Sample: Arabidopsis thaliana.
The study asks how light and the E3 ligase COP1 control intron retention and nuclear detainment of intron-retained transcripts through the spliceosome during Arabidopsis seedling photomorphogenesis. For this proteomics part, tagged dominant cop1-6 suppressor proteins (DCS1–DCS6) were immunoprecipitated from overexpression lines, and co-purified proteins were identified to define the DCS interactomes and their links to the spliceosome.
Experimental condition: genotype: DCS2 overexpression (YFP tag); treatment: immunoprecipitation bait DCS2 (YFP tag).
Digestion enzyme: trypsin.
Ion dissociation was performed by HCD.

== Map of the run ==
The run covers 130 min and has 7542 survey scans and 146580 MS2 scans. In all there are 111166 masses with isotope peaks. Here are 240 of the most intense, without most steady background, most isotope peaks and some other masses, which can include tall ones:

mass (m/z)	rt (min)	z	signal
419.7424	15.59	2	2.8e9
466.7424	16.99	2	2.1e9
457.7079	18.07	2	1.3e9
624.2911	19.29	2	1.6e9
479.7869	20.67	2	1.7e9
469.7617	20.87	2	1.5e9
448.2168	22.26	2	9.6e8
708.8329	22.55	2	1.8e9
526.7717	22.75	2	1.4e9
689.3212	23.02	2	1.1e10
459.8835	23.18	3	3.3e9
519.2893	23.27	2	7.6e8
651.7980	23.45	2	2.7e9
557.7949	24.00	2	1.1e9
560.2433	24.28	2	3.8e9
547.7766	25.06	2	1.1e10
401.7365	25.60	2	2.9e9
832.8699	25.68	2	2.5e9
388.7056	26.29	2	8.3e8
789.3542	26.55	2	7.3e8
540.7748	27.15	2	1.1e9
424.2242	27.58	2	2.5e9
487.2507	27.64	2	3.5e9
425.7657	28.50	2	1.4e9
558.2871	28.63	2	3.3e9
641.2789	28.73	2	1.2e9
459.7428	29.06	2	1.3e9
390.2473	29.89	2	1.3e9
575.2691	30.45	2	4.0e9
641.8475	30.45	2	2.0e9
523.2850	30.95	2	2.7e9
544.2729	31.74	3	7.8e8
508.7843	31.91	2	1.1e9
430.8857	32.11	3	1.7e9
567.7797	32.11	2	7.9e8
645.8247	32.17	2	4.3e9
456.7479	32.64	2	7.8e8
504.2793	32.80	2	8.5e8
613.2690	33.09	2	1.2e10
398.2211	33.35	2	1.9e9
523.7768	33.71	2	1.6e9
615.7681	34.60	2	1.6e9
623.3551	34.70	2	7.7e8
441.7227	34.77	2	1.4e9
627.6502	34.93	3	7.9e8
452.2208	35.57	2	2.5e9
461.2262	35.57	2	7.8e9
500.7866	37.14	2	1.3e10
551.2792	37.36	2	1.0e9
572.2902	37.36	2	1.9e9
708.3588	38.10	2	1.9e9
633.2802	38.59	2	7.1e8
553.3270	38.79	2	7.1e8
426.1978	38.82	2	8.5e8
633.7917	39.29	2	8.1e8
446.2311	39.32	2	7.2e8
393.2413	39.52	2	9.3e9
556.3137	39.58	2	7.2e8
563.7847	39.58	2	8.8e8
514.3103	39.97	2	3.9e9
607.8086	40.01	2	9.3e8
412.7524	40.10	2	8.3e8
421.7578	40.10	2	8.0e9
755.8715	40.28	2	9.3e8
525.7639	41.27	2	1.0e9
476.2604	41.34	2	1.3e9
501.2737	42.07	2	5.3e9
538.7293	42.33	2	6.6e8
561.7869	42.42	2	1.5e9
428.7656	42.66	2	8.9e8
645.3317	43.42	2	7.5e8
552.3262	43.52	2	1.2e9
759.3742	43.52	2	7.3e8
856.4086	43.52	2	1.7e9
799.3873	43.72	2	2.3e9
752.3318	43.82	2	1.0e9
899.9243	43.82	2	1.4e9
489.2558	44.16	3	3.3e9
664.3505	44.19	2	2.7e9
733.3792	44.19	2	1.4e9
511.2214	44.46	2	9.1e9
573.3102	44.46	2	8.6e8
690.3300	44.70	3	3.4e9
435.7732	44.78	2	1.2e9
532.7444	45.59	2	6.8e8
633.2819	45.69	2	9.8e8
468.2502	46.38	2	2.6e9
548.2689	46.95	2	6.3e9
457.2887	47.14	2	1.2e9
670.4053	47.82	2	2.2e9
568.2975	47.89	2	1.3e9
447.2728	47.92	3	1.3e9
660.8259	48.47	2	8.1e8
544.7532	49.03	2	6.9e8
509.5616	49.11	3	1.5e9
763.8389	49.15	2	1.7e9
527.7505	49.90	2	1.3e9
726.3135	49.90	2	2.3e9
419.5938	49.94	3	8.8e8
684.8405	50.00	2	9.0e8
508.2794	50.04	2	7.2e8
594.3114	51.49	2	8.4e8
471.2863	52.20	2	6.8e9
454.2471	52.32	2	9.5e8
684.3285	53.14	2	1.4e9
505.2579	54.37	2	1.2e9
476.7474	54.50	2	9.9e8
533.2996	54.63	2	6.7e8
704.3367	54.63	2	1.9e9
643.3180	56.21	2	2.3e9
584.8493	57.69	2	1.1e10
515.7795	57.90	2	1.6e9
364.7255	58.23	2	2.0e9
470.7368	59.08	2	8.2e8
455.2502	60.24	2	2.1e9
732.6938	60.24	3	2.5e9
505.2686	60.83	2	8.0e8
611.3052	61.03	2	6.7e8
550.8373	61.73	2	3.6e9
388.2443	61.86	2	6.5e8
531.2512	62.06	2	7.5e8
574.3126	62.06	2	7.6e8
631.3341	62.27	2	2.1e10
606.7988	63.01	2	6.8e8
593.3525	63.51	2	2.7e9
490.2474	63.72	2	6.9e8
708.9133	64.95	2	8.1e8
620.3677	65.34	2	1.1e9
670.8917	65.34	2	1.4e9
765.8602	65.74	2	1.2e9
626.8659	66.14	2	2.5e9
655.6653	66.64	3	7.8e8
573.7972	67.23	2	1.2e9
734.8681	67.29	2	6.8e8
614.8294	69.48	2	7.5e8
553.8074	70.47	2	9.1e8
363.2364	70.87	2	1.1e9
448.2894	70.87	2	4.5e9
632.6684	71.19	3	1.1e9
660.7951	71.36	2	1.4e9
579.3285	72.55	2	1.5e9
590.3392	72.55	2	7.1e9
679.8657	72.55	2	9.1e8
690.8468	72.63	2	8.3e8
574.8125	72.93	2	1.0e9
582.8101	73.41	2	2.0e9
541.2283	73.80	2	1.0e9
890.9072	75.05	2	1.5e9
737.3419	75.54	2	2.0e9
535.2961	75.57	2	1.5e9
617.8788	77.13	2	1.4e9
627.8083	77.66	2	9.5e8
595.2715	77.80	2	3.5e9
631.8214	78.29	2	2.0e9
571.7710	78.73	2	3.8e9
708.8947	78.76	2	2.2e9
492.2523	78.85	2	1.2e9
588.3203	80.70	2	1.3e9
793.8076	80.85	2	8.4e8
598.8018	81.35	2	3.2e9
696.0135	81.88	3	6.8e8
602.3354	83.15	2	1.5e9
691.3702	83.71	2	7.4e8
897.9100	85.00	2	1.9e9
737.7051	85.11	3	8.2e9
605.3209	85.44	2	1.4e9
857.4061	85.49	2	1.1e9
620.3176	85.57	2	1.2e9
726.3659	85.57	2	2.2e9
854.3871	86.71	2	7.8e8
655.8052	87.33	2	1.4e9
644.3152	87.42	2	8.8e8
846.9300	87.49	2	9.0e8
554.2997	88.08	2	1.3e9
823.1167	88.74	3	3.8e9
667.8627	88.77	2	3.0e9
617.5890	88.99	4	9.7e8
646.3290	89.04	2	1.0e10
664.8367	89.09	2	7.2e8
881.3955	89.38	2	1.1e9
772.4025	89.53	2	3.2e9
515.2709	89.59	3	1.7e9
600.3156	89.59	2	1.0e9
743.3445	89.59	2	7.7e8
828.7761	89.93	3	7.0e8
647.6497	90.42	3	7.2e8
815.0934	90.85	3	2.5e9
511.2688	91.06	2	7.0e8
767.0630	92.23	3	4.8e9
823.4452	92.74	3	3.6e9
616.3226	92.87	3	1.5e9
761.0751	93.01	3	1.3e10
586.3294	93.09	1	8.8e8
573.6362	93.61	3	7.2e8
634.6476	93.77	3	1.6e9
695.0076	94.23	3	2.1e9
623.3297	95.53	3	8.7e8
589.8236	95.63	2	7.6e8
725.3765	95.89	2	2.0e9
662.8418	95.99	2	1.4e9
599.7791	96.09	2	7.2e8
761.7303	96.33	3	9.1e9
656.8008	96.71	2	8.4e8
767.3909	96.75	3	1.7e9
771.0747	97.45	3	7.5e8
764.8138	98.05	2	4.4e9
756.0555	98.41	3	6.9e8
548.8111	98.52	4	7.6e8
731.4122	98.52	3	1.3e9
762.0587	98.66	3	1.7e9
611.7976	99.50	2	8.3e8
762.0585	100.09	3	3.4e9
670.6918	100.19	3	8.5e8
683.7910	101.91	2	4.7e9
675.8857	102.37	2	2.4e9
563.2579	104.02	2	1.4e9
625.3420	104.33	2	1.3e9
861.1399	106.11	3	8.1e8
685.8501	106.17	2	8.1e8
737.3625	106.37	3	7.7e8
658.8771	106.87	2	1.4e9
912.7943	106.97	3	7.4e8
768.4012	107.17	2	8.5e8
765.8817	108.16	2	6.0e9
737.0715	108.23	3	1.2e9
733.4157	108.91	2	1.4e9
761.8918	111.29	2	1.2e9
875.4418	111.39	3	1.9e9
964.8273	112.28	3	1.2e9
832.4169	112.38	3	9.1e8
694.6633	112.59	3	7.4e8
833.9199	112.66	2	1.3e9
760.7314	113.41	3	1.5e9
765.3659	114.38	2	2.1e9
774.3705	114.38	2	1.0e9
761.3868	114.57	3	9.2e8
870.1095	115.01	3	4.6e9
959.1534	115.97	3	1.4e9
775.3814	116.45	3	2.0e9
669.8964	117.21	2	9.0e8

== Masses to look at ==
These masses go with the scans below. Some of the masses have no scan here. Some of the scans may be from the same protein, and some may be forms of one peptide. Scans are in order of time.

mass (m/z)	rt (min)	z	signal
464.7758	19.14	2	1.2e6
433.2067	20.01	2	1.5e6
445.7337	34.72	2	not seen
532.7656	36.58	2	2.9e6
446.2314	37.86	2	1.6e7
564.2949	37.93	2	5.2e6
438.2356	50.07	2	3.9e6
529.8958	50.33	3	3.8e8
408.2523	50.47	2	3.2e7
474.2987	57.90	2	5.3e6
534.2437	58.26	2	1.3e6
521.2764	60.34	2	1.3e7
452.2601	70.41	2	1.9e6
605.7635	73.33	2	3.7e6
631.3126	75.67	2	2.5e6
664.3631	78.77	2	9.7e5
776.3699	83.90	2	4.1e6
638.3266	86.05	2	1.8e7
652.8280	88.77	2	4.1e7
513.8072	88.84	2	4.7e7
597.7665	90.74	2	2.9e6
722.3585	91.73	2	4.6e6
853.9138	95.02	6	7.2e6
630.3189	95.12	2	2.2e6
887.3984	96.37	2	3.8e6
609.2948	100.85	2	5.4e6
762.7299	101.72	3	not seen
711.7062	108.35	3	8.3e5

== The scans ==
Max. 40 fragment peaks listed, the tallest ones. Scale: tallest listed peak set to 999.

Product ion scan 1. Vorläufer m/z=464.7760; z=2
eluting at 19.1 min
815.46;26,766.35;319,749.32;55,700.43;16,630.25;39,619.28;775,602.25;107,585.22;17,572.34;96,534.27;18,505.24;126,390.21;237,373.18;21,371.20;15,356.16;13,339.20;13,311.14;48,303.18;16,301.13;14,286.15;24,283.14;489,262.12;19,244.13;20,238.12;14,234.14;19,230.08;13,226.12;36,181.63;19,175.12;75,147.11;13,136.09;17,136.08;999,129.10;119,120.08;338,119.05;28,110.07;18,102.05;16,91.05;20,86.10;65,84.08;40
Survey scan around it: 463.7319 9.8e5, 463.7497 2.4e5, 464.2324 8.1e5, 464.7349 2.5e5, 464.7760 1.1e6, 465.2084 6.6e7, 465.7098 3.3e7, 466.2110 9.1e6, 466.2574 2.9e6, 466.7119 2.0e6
Proposed peptides:
- IDKPGALSK (probable, 90%)
Peak identities:
y1+: 147.11
y2+: 234.14
y6+: 572.34
y7+: 700.43
y8+: 815.46
y1-H2O+: 129.10
b3-H2O+: 339.20
immonium K-NH3: 84.08
immonium L/I: 86.10

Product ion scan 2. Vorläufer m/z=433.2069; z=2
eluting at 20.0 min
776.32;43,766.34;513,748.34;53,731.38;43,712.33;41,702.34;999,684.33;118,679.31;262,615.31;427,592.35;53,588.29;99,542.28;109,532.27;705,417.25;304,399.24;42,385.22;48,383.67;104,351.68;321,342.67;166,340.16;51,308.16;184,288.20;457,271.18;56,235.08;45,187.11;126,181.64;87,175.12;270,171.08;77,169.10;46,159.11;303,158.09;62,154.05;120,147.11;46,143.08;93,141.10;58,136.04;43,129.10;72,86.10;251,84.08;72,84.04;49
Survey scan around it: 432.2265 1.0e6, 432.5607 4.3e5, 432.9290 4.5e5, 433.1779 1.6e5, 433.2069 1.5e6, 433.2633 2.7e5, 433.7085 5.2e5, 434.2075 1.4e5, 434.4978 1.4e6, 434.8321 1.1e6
Proposed peptides:
- VSM[Oxidation]DELR (probable, 90%)
- VSM[Oxidation]DEIR (outside chance, 5%)
The I/L forms fit the peaks equally well.
Peak identities under the best match:
y1+: 175.12
y2+: 288.20
y3+: 417.25
y4+: 532.27
y5+: 679.31
y5++: 340.16
y6+: 766.34
y6++: 383.67
b2+: 187.11
y1-NH3+: 158.09
y2-NH3+: 271.18
y3-H2O+: 399.24
y5-CH4SO+: 615.31
y5-CH4SO++: 308.16
y6-CH4SO+: 702.34
y6-H2O+: 748.34
y6-CH4SO++: 351.68
b2-H2O+: 169.10
a2+: 159.11
internal-SM[Oxidation]: 235.08
immonium E-H2O: 84.04
immonium L/I: 86.10

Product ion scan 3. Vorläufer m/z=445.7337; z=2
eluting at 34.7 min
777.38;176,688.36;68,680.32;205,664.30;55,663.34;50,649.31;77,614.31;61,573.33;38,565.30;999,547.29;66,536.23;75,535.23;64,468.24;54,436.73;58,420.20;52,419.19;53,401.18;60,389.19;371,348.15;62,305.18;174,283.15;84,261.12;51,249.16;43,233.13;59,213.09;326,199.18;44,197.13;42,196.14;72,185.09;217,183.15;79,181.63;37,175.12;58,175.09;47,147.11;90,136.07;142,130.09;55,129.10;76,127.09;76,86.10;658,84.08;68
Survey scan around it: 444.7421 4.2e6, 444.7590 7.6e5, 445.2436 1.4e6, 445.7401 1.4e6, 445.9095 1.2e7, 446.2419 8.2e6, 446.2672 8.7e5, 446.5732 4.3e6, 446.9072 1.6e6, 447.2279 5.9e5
Proposed peptides:
- LPDPYSAK (secure, 99%)
Peak identities:
y1+: 147.11
y3+: 305.18
y4+: 468.24
y5+: 565.30
y5++: 283.15
y6+: 680.32
y7+: 777.38
y7++: 389.19
y1-H2O+: 129.10
y1-NH3+: 130.09
a2+: 183.15
parent-H2O++: 436.73
internal-PD-CO: 185.09
internal-PD: 213.09
internal-PY-CO: 233.13
internal-PY: 261.12
internal-PYS: 348.15
internal-PYSA: 419.19
immonium K-NH3: 84.08
immonium L/I: 86.10
immonium Y: 136.07

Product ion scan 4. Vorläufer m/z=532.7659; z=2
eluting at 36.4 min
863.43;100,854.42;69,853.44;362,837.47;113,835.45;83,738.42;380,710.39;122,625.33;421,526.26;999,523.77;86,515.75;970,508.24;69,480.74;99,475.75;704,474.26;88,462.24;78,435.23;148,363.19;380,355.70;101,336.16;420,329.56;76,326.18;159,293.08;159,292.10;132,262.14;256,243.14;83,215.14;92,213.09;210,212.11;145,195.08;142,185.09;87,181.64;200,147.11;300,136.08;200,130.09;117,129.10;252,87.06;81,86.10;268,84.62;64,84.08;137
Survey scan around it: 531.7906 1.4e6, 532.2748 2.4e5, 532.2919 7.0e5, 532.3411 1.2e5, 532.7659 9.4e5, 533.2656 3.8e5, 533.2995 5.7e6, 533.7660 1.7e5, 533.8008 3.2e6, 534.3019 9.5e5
Proposed peptides:
- NPDLVYTDK (secure, 99%)
Peak identities:
y1+: 147.11
y2+: 262.14
y3+: 363.19
y4+: 526.26
y5+: 625.33
y6+: 738.42
y7+: 853.44
y8++: 475.75
b2+: 212.11
y1-H2O+: 129.10
y1-NH3+: 130.09
y4-H2O+: 508.24
b2-NH3+: 195.08
a1+: 87.06
parent-H2O++: 523.77
internal-PD-CO: 185.09
internal-PD: 213.09
internal-PDL: 326.18
immonium K-NH3: 84.08
immonium L/I: 86.10
immonium Y: 136.08

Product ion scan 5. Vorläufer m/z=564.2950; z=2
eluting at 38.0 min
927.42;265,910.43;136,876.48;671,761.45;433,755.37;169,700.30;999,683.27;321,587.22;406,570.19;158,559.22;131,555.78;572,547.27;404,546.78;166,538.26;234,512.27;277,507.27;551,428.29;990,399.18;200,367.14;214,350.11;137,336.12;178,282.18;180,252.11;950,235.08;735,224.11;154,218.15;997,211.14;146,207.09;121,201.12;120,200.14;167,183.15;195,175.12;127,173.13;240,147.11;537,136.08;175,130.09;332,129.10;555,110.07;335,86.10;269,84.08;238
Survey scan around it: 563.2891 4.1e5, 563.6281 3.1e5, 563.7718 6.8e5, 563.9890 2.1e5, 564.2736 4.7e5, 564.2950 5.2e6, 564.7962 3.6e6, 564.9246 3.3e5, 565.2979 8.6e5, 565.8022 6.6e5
Proposed peptides:
- NHDGYLPIAK (secure, 99%)
Peak identities:
y1+: 147.11
y2+: 218.15
y4+: 428.29
y7+: 761.45
y8+: 876.48
y9++: 507.27
b2+: 252.11
b3+: 367.14
b5+: 587.22
b6+: 700.30
b7++: 399.18
b8+: 910.43
y1-H2O+: 129.10
y1-NH3+: 130.09
y2-H2O+: 200.14
y2-NH3+: 201.12
b2-NH3+: 235.08
b3-NH3+: 350.11
b5-NH3+: 570.19
b6-NH3+: 683.27
a2+: 224.11
a5+: 559.22
parent-NH3++: 555.78
internal-LP-CO: 183.15
internal-LP: 211.14
internal-PIA: 282.18
internal-DGY: 336.12
immonium K-NH3: 84.08
immonium L/I: 86.10
immonium H: 110.07
immonium Y: 136.08

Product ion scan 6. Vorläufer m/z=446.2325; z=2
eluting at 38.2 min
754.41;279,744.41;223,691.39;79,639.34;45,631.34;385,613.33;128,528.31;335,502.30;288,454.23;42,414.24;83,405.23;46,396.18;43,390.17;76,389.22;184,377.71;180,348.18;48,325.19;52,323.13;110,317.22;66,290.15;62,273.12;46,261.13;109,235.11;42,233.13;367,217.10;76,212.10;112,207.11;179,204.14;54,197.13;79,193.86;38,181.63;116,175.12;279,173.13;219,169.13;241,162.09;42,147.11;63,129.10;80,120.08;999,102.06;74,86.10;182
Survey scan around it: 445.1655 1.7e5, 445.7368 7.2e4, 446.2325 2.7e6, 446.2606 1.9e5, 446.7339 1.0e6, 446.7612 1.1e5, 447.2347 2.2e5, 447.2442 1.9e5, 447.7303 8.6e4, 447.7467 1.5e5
Proposed peptides:
- M[Oxidation]LEIVDR (secure, 99%)
Peak identities:
y1+: 175.12
y2+: 290.15
y3+: 389.22
y4+: 502.30
y5+: 631.34
b2+: 261.13
b3+: 390.17
y2-NH3+: 273.12
y5-H2O+: 613.33
b2-CH4SO+: 197.13
a2+: 233.13
parent-CH4SO++: 414.24
immonium L/I: 86.10
immonium E: 102.06

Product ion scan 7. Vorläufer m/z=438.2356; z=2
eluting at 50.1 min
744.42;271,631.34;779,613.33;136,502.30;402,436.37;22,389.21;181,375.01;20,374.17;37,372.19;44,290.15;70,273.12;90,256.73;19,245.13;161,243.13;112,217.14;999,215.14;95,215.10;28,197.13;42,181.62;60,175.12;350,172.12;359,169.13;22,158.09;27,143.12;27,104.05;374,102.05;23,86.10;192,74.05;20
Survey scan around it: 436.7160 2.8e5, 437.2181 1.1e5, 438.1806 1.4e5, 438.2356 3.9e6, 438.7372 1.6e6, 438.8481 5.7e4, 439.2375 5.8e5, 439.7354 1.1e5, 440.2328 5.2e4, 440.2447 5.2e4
Against scan 6, this peptide measures about 15.99 Da lighter. Recurring here: scan 6's y1+, y2+, y3+, y4+ and y5+. Shifted by that mass: that scan's b2+ to 245.13, b3+ to 374.17.
Proposed peptides:
- MLEIVDR (secure, 99%)
Peak identities:
y1+: 175.12
y2+: 290.15
y3+: 389.21
y4+: 502.30
y5+: 631.34
y6+: 744.42
b2+: 245.13
b3+: 374.17
y1-NH3+: 158.09
y2-NH3+: 273.12
y3-NH3+: 372.19
y5-H2O+: 613.33
a2+: 217.14
internal-VD: 215.10
internal-LE-CO: 215.14
internal-LE: 243.13
immonium L/I: 86.10
immonium E: 102.05
immonium M: 104.05

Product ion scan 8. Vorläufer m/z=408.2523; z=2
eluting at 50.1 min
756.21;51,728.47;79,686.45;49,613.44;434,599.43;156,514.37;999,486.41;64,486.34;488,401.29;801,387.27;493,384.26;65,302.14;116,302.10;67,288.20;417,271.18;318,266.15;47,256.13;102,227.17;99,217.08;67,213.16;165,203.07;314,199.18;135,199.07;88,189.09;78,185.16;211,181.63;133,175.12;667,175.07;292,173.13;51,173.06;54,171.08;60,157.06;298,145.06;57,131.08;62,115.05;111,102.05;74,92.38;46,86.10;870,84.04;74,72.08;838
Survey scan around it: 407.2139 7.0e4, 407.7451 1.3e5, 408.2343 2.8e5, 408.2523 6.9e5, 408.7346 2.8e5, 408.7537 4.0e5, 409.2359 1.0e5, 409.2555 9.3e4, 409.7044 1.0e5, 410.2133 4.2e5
Proposed peptides:
- SDVIILR (secure, 99%)
Peak identities:
y1+: 175.12
y2+: 288.20
y3+: 401.29
y4+: 514.37
y5+: 613.44
y6+: 728.47
b2+: 203.07
b3+: 302.14
y2-NH3+: 271.18
y3-NH3+: 384.26
a2+: 175.07
internal-VI-CO: 185.16
internal-II-CO: 199.18
internal-VI: 213.16
internal-II: 227.17
immonium V: 72.08
immonium L/I: 86.10

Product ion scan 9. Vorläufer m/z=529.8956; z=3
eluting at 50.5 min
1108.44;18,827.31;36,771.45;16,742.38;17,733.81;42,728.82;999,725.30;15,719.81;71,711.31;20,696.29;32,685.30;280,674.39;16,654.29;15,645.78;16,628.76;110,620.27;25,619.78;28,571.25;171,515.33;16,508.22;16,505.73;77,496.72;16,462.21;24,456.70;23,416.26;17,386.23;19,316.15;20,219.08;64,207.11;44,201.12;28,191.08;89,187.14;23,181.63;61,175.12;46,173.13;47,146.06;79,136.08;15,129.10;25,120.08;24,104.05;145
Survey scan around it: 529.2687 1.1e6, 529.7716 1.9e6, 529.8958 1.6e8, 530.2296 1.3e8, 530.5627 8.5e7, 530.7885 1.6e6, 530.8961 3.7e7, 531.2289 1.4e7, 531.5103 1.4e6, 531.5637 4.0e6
Proposed peptides: no reliable match

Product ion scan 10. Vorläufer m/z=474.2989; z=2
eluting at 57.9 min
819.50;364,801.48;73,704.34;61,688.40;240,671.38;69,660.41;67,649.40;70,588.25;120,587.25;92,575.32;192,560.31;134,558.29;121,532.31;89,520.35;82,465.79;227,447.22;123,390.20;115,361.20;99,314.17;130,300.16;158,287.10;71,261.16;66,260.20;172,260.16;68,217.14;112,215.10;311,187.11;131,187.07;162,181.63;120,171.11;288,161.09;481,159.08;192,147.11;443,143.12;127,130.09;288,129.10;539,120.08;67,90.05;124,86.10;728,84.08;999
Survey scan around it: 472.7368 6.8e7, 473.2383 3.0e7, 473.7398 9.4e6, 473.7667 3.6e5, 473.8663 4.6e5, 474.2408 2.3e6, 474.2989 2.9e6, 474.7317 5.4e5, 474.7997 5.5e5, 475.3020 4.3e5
Proposed peptides:
- KGIEFLIK (secure, 99%)
Peak identities:
y1+: 147.11
y2+: 260.20
y4+: 520.35
y5+: 649.40
y7+: 819.50
b5+: 575.32
b6+: 688.40
b7+: 801.48
y1-H2O+: 129.10
y1-NH3+: 130.09
b5-NH3+: 558.29
b6-NH3+: 671.38
a6+: 660.41
parent-NH3++: 465.79
internal-GIE: 300.16
internal-IEF: 390.20
internal-GIEF: 447.22
immonium K-NH3: 84.08
immonium L/I: 86.10
immonium F: 120.08

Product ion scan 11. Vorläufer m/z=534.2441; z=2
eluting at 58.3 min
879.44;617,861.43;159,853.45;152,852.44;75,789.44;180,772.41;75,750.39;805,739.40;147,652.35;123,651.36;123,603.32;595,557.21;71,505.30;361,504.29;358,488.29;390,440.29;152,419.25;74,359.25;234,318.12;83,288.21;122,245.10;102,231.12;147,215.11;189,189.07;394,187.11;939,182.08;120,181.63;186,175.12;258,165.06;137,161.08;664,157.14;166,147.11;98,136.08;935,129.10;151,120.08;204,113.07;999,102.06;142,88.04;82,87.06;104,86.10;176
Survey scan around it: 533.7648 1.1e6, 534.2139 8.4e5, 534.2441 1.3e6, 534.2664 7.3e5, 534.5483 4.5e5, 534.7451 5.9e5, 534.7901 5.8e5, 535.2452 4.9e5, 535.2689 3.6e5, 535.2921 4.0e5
Proposed peptides:
- GMEFDEAIR (secure, 99%)
Peak identities:
y1+: 175.12
y2+: 288.21
y3+: 359.25
y4+: 488.29
y5+: 603.32
y6+: 750.39
y7+: 879.44
b2+: 189.07
b3+: 318.12
y7-H2O+: 861.43
a2+: 161.08
immonium L/I: 86.10
immonium D: 88.04
immonium E: 102.06
immonium F: 120.08

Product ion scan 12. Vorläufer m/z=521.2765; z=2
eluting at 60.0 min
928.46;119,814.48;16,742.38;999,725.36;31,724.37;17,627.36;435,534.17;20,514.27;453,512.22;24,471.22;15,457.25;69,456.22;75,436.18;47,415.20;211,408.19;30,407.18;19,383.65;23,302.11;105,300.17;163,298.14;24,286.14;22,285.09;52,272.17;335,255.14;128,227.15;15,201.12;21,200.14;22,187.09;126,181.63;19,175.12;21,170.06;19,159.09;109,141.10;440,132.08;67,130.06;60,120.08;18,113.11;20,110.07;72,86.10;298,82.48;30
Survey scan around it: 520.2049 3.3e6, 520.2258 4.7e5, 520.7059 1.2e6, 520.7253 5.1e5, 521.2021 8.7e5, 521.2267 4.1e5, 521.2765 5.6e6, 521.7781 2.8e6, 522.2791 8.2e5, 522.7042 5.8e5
Proposed peptides:
- LWDLGGQPR (secure, 99%)
Peak identities:
y1+: 175.12
y2+: 272.17
y4+: 457.25
y5+: 514.27
y6+: 627.36
y7+: 742.38
y8+: 928.46
b2+: 300.17
b3+: 415.20
y2-NH3+: 255.14
y7-H2O+: 724.37
y7-NH3+: 725.36
y8-NH3++: 456.22
internal-DLG: 286.14
internal-WD: 302.11
immonium L/I: 86.10
immonium W: 159.09

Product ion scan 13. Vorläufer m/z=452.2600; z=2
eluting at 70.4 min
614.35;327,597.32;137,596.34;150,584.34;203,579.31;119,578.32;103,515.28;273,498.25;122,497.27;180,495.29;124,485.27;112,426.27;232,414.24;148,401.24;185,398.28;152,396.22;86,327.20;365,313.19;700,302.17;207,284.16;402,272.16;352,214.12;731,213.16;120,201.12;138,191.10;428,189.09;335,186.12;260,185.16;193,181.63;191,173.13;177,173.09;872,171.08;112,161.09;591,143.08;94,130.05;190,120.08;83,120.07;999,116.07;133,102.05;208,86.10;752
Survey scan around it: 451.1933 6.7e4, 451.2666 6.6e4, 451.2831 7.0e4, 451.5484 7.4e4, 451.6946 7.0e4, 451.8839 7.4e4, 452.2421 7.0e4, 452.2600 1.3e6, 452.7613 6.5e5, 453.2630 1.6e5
Proposed peptides:
- TSLVNVVAT (secure, 99%)
Peak identities:
y1+: 120.07
y2+: 191.10
b2+: 189.09
b3+: 302.17
b4+: 401.24
b5+: 515.28
b6+: 614.35
y1-H2O+: 102.05
y2-H2O+: 173.09
y3-H2O+: 272.16
y5-H2O+: 485.27
y6-H2O+: 584.34
b2-H2O+: 171.08
b3-H2O+: 284.16
b5-H2O+: 497.27
b5-NH3+: 498.25
b6-H2O+: 596.34
b6-NH3+: 597.32
a2+: 161.09
internal-SL-CO: 173.13
internal-LV-CO: 185.16
internal-VN-CO: 186.12
internal-SL: 201.12
internal-LV: 213.16
internal-VN: 214.12
internal-VNV: 313.19
internal-LVN: 327.20
internal-SLVN: 414.24
internal-LVNV: 426.27
immonium L/I: 86.10

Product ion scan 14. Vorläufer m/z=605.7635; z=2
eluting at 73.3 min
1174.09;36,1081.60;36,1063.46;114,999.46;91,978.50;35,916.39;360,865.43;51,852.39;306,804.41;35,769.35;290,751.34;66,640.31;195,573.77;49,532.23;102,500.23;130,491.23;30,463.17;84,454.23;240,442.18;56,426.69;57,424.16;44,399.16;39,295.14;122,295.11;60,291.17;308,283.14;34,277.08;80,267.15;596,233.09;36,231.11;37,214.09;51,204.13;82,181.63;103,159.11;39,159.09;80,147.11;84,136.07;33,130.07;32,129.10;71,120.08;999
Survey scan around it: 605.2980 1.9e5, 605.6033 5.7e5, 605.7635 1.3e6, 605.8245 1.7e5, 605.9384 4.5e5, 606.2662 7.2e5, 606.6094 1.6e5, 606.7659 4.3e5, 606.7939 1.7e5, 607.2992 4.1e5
Proposed peptides:
- FFM[Oxidation]EWYSGK (secure, 99%)
Peak identities:
y1+: 147.11
y2+: 204.13
y3+: 291.17
y4+: 454.23
y5+: 640.31
y6+: 769.35
y7+: 916.39
y8+: 1063.46
y8++: 532.23
b2+: 295.14
b3+: 442.18
y1-H2O+: 129.10
y6-H2O+: 751.34
y7-CH4SO+: 852.39
y8-CH4SO+: 999.46
y8-CH4SO++: 500.23
a2+: 267.15
parent-CH4SO++: 573.77
internal-M[Oxidation]E: 277.08
internal-FM[Oxidation]: 295.11
internal-FM[Oxidation]E: 424.16
internal-M[Oxidation]EW: 463.17
immonium F: 120.08
immonium Y: 136.07
immonium W: 159.09

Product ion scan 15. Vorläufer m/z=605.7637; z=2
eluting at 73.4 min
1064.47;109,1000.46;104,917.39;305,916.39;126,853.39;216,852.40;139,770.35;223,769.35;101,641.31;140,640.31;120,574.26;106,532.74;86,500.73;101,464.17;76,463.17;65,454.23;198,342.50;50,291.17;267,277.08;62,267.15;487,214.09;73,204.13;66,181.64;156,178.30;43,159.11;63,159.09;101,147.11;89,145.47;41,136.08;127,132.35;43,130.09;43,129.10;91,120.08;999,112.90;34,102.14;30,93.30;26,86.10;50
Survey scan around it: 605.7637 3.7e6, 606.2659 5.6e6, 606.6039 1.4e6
The same precursor as scan 14 and at about the same time. Shared peaks include that scan's y1+, y2+, y3+, y4+, y5+, y6+ and y7+.
Proposed peptides:
- FFM[Oxidation]EWYSGK (secure, 99%)
Peak identities:
y1+: 147.11
y2+: 204.13
y3+: 291.17
y4+: 454.23
y5+: 640.31
y6+: 769.35
y7+: 916.39
y1-H2O+: 129.10
y1-NH3+: 130.09
a2+: 267.15
internal-M[Oxidation]E: 277.08
immonium F: 120.08
immonium Y: 136.08
immonium W: 159.09

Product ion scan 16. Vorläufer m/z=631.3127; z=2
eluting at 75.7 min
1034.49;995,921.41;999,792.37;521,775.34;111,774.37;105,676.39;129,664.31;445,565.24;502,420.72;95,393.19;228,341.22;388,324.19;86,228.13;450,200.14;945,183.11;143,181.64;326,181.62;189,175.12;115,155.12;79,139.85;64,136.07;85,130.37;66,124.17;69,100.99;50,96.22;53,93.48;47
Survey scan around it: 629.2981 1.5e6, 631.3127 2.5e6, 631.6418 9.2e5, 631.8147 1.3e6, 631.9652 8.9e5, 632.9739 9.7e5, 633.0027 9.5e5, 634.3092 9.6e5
Proposed peptides:
- NLLEQVGDMSR (secure, 99%)
Peak identities:
y1+: 175.12
y3+: 393.19
y5+: 565.24
y6+: 664.31
y7+: 792.37
y8+: 921.41
y9+: 1034.49
b2+: 228.13
b3+: 341.22
y7-NH3+: 775.34
b3-NH3+: 324.19
a2+: 200.14

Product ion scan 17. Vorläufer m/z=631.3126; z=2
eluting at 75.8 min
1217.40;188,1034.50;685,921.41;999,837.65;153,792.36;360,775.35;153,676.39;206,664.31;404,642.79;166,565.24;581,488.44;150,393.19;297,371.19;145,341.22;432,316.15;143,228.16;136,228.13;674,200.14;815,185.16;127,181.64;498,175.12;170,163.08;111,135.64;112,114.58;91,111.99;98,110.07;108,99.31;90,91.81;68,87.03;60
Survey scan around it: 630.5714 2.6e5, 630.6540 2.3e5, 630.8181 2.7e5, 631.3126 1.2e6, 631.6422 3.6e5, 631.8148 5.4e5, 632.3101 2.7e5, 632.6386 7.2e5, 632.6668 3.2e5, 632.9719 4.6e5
Same precursor as scan 16 and at about the same time. Shared peaks include that scan's b3+, y1+, y3+, y5+, y6+, y7+, y8+ and y9+.
Proposed peptides:
- NLLEQVGDMSR (secure, 99%)
Peak identities:
y1+: 175.12
y3+: 393.19
y5+: 565.24
y6+: 664.31
y7+: 792.36
y8+: 921.41
y9+: 1034.50
b2+: 228.13
b3+: 341.22
y7-NH3+: 775.35
a2+: 200.14
internal-LEQ: 371.19

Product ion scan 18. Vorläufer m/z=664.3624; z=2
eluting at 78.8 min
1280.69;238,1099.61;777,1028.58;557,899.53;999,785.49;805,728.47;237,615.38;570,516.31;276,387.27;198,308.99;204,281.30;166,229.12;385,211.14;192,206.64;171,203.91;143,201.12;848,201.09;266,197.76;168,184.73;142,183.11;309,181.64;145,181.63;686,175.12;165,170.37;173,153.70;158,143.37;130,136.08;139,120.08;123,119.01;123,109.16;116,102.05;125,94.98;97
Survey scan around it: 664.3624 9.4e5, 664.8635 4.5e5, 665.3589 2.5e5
Proposed peptides:
- EVAENGLVEVLR (secure, 99%)
Peak identities:
y1+: 175.12
y3+: 387.27
y4+: 516.31
y5+: 615.38
y6+: 728.47
y7+: 785.49
y8+: 899.53
y9+: 1028.58
y10+: 1099.61
b2+: 229.12
a1+: 102.05
a2+: 201.12
internal-AE: 201.09

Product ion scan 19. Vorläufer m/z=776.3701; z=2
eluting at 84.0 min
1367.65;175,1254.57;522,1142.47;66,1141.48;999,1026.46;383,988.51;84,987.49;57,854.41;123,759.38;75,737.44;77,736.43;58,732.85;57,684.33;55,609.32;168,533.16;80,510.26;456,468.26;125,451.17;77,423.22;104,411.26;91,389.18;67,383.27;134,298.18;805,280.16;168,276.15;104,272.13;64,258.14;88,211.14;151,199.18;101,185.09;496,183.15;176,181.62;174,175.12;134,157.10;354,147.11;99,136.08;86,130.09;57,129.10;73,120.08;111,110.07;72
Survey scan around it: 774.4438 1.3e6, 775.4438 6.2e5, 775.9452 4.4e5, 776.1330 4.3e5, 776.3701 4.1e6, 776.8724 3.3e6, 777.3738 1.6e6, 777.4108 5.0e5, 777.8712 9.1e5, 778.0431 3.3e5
Proposed peptides:
- SPLIDGDNMVSFEK (secure, 99%)
Peak identities:
y1+: 147.11
y2+: 276.15
y3+: 423.22
y4+: 510.26
y5+: 609.32
y7+: 854.41
y9+: 1026.46
y10+: 1141.48
y11+: 1254.57
y12+: 1367.65
y12++: 684.33
y13++: 732.85
b2+: 185.09
b3+: 298.18
b4+: 411.26
y1-H2O+: 129.10
y1-NH3+: 130.09
y2-H2O+: 258.14
b3-H2O+: 280.16
a2+: 157.10
a4+: 383.27
internal-PL-CO: 183.15
internal-PL: 211.14
immonium F: 120.08

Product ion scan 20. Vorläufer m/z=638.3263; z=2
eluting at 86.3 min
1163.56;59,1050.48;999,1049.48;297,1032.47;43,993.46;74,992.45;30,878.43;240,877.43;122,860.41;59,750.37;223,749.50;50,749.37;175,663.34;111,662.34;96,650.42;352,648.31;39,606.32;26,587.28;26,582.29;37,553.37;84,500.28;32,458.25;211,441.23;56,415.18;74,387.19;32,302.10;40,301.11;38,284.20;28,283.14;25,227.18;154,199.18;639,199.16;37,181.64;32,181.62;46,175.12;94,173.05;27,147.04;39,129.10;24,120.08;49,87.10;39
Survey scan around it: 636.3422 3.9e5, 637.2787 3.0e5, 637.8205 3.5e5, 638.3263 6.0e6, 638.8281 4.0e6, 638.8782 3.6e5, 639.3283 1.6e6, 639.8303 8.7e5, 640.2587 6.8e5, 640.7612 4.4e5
Proposed peptides:
- LIGDQSGFPWR (secure, 99%)
Peak identities:
y1+: 175.12
y3+: 458.25
y5+: 662.34
y6+: 749.37
y7+: 877.43
y8+: 992.45
y9+: 1049.48
b2+: 227.18
b3+: 284.20
y3-NH3+: 441.23
y7-NH3+: 860.41
a2+: 199.18
internal-GD: 173.05
internal-GDQ: 301.11
immonium F: 120.08

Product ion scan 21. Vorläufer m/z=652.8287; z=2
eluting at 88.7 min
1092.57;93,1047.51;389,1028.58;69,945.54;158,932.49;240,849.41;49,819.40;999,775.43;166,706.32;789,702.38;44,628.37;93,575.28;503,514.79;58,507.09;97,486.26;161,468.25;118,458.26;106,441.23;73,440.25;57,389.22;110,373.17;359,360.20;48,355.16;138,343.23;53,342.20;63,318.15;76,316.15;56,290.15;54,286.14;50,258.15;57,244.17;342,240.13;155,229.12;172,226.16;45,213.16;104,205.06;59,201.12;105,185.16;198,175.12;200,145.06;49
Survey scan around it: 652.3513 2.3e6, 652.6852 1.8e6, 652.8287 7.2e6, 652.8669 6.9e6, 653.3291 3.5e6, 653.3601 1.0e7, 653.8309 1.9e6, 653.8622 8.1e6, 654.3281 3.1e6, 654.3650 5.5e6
Proposed peptides:
- GSIDIIMGEVDR (secure, 99%)
Peak identities:
y1+: 175.12
y3+: 389.22
y5+: 575.28
y6+: 706.32
y7+: 819.40
y8+: 932.49
y9+: 1047.51
b2+: 145.06
b3+: 258.15
b4+: 373.17
b5+: 486.26
b3-H2O+: 240.13
b4-H2O+: 355.16
b5-H2O+: 468.25
a5+: 458.26
internal-SI: 201.12
internal-ID: 229.12
internal-GEV: 286.14
internal-SID: 316.15
internal-IDI: 342.20

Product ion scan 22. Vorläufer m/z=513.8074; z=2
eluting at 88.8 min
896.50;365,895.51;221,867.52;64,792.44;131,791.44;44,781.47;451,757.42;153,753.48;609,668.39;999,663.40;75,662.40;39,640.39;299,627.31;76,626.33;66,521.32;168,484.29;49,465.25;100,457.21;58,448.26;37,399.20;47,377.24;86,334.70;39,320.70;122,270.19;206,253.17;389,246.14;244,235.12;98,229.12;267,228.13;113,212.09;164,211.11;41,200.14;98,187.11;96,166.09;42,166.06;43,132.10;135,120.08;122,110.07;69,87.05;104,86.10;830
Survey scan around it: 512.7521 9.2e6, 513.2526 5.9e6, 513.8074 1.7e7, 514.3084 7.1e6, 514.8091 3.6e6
Proposed peptides:
- IRPPGFINL (secure, 98%)
Peak identities:
y1+: 132.10
y2+: 246.14
y7+: 757.42
b2+: 270.19
b5+: 521.32
b6+: 668.39
b6++: 334.70
b7+: 781.47
b8+: 895.51
b8++: 448.26
y2-H2O+: 228.13
y2-NH3+: 229.12
y8-NH3+: 896.50
b2-NH3+: 253.17
a6+: 640.39
a7+: 753.48
a8+: 867.52
internal-PPGF: 399.20
internal-PPGFIN: 626.33
immonium L/I: 86.10
immonium N: 87.05
immonium F: 120.08

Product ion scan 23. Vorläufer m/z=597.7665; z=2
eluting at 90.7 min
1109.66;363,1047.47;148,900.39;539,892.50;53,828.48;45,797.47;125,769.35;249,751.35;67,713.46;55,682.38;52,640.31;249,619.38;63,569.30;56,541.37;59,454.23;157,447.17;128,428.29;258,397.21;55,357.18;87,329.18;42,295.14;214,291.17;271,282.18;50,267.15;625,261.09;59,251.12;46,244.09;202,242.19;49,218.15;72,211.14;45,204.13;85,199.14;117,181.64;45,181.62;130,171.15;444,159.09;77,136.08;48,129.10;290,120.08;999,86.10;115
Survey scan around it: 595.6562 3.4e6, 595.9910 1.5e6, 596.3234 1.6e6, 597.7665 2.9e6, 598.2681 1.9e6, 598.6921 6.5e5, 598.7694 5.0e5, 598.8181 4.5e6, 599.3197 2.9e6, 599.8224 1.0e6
Compared with scan 14, the neutral mass is about 15.99 Da lighter. Shared peaks include scan 14's b2+, y2+, y3+, y4+, y5+ and y6+. Shifted by that mass: scan 14's y7+ to 900.39, y8+ to 1047.47.
Proposed peptides:
- FFMEWYSGK (secure, 99%)
Peak identities:
y2+: 204.13
y3+: 291.17
y4+: 454.23
y5+: 640.31
y6+: 769.35
y7+: 900.39
y8+: 1047.47
b2+: 295.14
y1-H2O+: 129.10
y6-H2O+: 751.35
a2+: 267.15
internal-ME: 261.09
internal-MEW: 447.17
immonium F: 120.08
immonium Y: 136.08
immonium W: 159.09

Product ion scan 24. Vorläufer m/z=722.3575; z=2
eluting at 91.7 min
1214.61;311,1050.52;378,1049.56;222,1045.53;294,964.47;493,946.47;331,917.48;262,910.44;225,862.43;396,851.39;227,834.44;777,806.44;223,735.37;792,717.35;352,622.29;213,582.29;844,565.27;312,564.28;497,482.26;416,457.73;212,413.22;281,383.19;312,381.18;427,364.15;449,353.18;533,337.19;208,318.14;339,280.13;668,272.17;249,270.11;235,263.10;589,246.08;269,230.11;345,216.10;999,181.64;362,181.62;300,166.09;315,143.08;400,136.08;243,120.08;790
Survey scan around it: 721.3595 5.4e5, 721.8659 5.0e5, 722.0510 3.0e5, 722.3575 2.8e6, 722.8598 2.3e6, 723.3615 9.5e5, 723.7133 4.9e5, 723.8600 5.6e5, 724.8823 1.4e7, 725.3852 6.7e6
Proposed peptides:
- AASPPGTPDGLVTNF (secure, 99%)
Peak identities:
y1+: 166.09
y2+: 280.13
y3+: 381.18
y8+: 862.43
y12+: 1214.61
b2+: 143.08
b3+: 230.11
b7+: 582.29
b10+: 851.39
b11+: 964.47
y2-NH3+: 263.10
y3-NH3+: 364.15
b7-H2O+: 564.28
b11-H2O+: 946.47
b12-H2O+: 1045.53
internal-TN: 216.10
internal-PDG: 270.11
internal-ASPP: 353.18
internal-PDGL: 383.19
internal-PDGLV: 482.26
immonium F: 120.08

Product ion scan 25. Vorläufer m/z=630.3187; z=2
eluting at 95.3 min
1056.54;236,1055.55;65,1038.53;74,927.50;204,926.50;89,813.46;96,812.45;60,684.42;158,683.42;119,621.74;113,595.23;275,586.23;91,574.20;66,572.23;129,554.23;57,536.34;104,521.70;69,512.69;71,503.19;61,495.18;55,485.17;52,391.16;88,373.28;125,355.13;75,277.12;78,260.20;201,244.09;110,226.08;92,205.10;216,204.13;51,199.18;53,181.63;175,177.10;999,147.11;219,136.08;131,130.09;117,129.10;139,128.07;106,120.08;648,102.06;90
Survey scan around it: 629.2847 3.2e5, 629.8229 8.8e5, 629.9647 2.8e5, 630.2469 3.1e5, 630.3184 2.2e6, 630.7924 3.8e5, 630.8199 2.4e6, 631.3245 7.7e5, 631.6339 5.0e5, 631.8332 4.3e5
Proposed peptides:
- GFENEFYLLK (secure, 99%)
Peak identities:
y1+: 147.11
y2+: 260.20
y3+: 373.28
y4+: 536.34
y5+: 683.42
y6+: 812.45
y7+: 926.50
y8+: 1055.55
b2+: 205.10
y1-H2O+: 129.10
y1-NH3+: 130.09
a2+: 177.10
internal-EN-H2O: 226.08
internal-EN: 244.09
internal-FE: 277.12
internal-FEN: 391.16
internal-NEFY: 554.23
immonium E: 102.06
immonium F: 120.08
immonium Y: 136.08

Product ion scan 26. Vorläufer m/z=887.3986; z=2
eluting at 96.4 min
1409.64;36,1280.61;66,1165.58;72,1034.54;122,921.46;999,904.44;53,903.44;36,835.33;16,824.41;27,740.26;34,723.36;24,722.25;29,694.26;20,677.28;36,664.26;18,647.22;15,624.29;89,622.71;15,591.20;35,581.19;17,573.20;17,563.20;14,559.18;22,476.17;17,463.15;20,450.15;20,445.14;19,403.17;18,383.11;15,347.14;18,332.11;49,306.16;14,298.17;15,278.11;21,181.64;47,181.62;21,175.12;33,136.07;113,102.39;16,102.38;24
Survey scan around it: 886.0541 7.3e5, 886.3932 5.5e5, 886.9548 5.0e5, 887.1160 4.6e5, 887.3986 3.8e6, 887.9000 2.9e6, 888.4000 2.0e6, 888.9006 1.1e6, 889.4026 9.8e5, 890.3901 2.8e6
Proposed peptides:
- GGYSEDMIPTVGFNMR (secure, 99%)
Peak identities:
y1+: 175.12
y2+: 306.16
y5+: 624.29
y6+: 723.36
y7+: 824.41
y8+: 921.46
y9+: 1034.54
y10+: 1165.58
y11+: 1280.61
y12+: 1409.64
b3+: 278.11
b7+: 740.26
y8-H2O+: 903.44
y8-NH3+: 904.44
b4-H2O+: 347.14
b5-H2O+: 476.17
b6-H2O+: 591.20
b7-H2O+: 722.25
b8-H2O+: 835.33
internal-SED: 332.11
internal-SEDM: 463.15
immonium Y: 136.07

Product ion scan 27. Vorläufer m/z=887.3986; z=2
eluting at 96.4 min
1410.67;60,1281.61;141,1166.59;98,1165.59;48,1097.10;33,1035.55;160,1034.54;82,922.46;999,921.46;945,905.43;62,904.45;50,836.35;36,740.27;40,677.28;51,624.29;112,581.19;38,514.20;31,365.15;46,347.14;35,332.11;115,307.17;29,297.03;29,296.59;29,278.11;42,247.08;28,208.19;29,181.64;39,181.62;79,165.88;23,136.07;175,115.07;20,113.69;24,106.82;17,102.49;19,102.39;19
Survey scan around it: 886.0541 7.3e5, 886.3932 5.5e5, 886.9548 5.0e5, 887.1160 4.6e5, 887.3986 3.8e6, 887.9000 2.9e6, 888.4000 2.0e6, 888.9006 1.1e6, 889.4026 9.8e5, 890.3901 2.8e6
The same precursor as scan 26 and at about the same time. Shared peaks include scan 26's b3+, y5+, y8+, y9+ and y10+.
Proposed peptides:
- GGYSEDMIPTVGFNMR (probable, 90%)
Peak identities:
y5+: 624.29
y8+: 921.46
y9+: 1034.54
y10+: 1165.59
b3+: 278.11
b4+: 365.15
b4-H2O+: 347.14
internal-DM: 247.08
internal-SED: 332.11
immonium Y: 136.07
y8+ 13C: 922.46

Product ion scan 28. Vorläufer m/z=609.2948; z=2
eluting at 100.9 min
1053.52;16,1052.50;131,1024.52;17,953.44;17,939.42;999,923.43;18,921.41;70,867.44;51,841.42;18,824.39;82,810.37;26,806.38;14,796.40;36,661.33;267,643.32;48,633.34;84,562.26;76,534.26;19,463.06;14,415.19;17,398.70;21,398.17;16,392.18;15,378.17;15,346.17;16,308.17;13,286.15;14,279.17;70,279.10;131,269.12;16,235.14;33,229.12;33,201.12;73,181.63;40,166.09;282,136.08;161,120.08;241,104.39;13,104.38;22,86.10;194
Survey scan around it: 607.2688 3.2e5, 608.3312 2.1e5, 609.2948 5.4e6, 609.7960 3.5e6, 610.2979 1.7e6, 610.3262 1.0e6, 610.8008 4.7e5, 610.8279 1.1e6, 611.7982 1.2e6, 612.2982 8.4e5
Proposed peptides:
- EREFVYDLF (secure, 99%)
Peak identities:
y1+: 166.09
y2+: 279.17
b2+: 286.15
b3+: 415.19
b4+: 562.26
b5+: 661.33
b6+: 824.39
b7+: 939.42
b8+: 1052.50
b2-NH3+: 269.12
b3-NH3+: 398.17
b5-H2O+: 643.32
b6-H2O+: 806.38
b7-H2O+: 921.41
a4+: 534.26
a5+: 633.34
a6+: 796.40
internal-DL-CO: 201.12
internal-DL: 229.12
internal-YD: 279.10
internal-VYD: 378.17
internal-YDL: 392.18
immonium L/I: 86.10
immonium F: 120.08
immonium Y: 136.08

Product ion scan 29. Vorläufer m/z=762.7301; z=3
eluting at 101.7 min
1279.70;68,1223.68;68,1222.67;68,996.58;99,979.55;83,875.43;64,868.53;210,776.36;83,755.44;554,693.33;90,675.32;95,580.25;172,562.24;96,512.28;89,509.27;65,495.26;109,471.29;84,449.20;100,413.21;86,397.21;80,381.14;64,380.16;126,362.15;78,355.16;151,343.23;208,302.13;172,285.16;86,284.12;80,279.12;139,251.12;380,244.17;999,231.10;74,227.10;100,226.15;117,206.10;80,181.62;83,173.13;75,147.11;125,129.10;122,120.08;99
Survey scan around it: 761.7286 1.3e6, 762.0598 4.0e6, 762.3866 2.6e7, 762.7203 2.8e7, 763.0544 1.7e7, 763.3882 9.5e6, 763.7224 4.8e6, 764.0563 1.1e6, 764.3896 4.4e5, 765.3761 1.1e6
Proposed peptides:
- MFTEAITVNGPEQLGNIQVPK (secure, 99%)
Peak identities:
y1+: 147.11
y2+: 244.17
y3+: 343.23
y4+: 471.29
y7+: 755.44
y8+: 868.53
y9+: 996.58
y11+: 1222.67
y12+: 1279.70
b2+: 279.12
b3+: 380.16
b5+: 580.25
b6+: 693.33
y1-H2O+: 129.10
y2-H2O+: 226.15
y9-NH3+: 979.55
b3-H2O+: 362.15
b5-H2O+: 562.24
b6-H2O+: 675.32
b7-H2O+: 776.36
b8-H2O+: 875.43
a2+: 251.12
internal-PE: 227.10
internal-TE: 231.10
internal-GPE: 284.12
internal-LGN: 285.16
internal-TEA: 302.13
internal-PEQ: 355.16
internal-QLGN: 413.21
internal-FTEA: 449.20
immonium F: 120.08
y11+ 13C: 1223.68

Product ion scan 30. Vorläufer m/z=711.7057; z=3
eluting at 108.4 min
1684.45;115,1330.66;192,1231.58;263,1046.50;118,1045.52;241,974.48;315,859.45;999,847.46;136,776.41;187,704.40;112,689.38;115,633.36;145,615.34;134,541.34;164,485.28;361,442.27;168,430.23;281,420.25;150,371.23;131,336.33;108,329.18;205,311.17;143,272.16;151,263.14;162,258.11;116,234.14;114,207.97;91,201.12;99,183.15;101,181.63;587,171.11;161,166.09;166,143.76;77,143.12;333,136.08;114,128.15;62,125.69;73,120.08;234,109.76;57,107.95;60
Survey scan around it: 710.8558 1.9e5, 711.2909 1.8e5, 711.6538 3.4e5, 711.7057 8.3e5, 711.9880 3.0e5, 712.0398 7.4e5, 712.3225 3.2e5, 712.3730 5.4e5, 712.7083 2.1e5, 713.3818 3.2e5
Proposed peptides:
- AVSAIVYVVDAADPDNLSVSK (secure, 99%)
Peak identities:
y2+: 234.14
y4+: 420.25
y8+: 859.45
y8++: 430.23
y9+: 974.48
y10+: 1045.52
y12+: 1231.58
y13+: 1330.66
b2+: 171.11
b4+: 329.18
b5+: 442.27
b6+: 541.34
b7+: 704.40
b4-H2O+: 311.17
a2+: 143.12
internal-LS: 201.12
internal-DAA: 258.11
internal-VY: 263.14
internal-SAI: 272.16
immonium Y: 136.08

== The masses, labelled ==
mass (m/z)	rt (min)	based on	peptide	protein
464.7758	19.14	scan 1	IDKPGALSK	ARL8A (or a close relative)
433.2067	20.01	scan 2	VSM[Oxidation]DELR	BIG3 (or a close relative)
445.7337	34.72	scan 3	LPDPYSAK	BIG3
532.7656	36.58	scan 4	NPDLVYTDK	BAM3
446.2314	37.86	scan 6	M[Oxidation]LEIVDR	BIG3
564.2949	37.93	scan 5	NHDGYLPIAK	BAM3
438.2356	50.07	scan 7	MLEIVDR	BIG3
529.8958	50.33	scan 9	unknown	-
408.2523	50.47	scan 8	SDVIILR	BIG3
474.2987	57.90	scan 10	KGIEFLIK	BIG3
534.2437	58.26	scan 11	GMEFDEAIR	BIG3 (or a close relative)
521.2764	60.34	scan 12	LWDLGGQPR	ARL8A (or a close relative)
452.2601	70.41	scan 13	TSLVNVVAT	ARL8A (or a close relative)
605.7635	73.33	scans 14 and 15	FFM[Oxidation]EWYSGK	BAM3
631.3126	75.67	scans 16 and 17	NLLEQVGDMSR	BIG3
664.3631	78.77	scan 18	EVAENGLVEVLR	NODGS
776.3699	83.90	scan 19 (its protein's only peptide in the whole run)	SPLIDGDNMVSFEK	Transmembrane protein (Q9LVW5) (rests on one peptide)
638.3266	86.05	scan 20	LIGDQSGFPWR	ndhH
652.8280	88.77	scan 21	GSIDIIMGEVDR	ndhH
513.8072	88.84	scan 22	IRPPGFINL	ndhH
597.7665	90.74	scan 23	FFMEWYSGK	BAM3
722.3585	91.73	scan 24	AASPPGTPDGLVTNF	NODGS
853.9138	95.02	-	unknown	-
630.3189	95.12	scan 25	GFENEFYLLK	NODGS
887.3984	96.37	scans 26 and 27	GGYSEDMIPTVGFNMR	ARL8A (or a close relative)
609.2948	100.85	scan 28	EREFVYDLF	ndhH
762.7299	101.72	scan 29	MFTEAITVNGPEQLGNIQVPK	ndhH
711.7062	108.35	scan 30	AVSAIVYVVDAADPDNLSVSK	ARL8A

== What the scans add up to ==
- Scans 1, 12, 13, 26, 27 and 30: 5 peptides of ADP-ribosylation factor-like protein 8a (ARL8A, Q8VY57). These scans cover residues 33-57, 68-76, 87-107 and 131-139 of its 184 residues. 4 of the peptides could also come from a close relative.
- Scans 2, 3, 6, 7, 8, 10, 11, 16 and 17: 7 peptides of Brefeldin A-inhibited guanine nucleotide-exchange protein 3 (BIG3, Q9LPC5). These scans cover residues 548-562, 625-632, 684-692, 859-865, 1054-1064 and 1087-1093 of its 1750 residues. 2 of the peptides could also come from a close relative.
- Scans 4, 5, 14, 15 and 23: 3 peptides of Beta-amylase 3, chloroplastic (BAM3, O23553). These scans cover residues 192-200, 337-345 and 397-406 of its 548 residues.
- Scans 18, 24 and 25: 3 peptides of Nodulin/glutamine synthase-like protein (NODGS, F4J9A0). These scans cover residues 198-209, 539-548 and 734-748 of its 852 residues.
- Scans 20, 21, 22, 28 and 29: 5 peptides of NAD(P)H-quinone oxidoreductase subunit H, chloroplastic (ndhH, P56753). These scans cover residues 76-96, 137-145, 341-351, 354-362 and 382-393 of its 393 residues.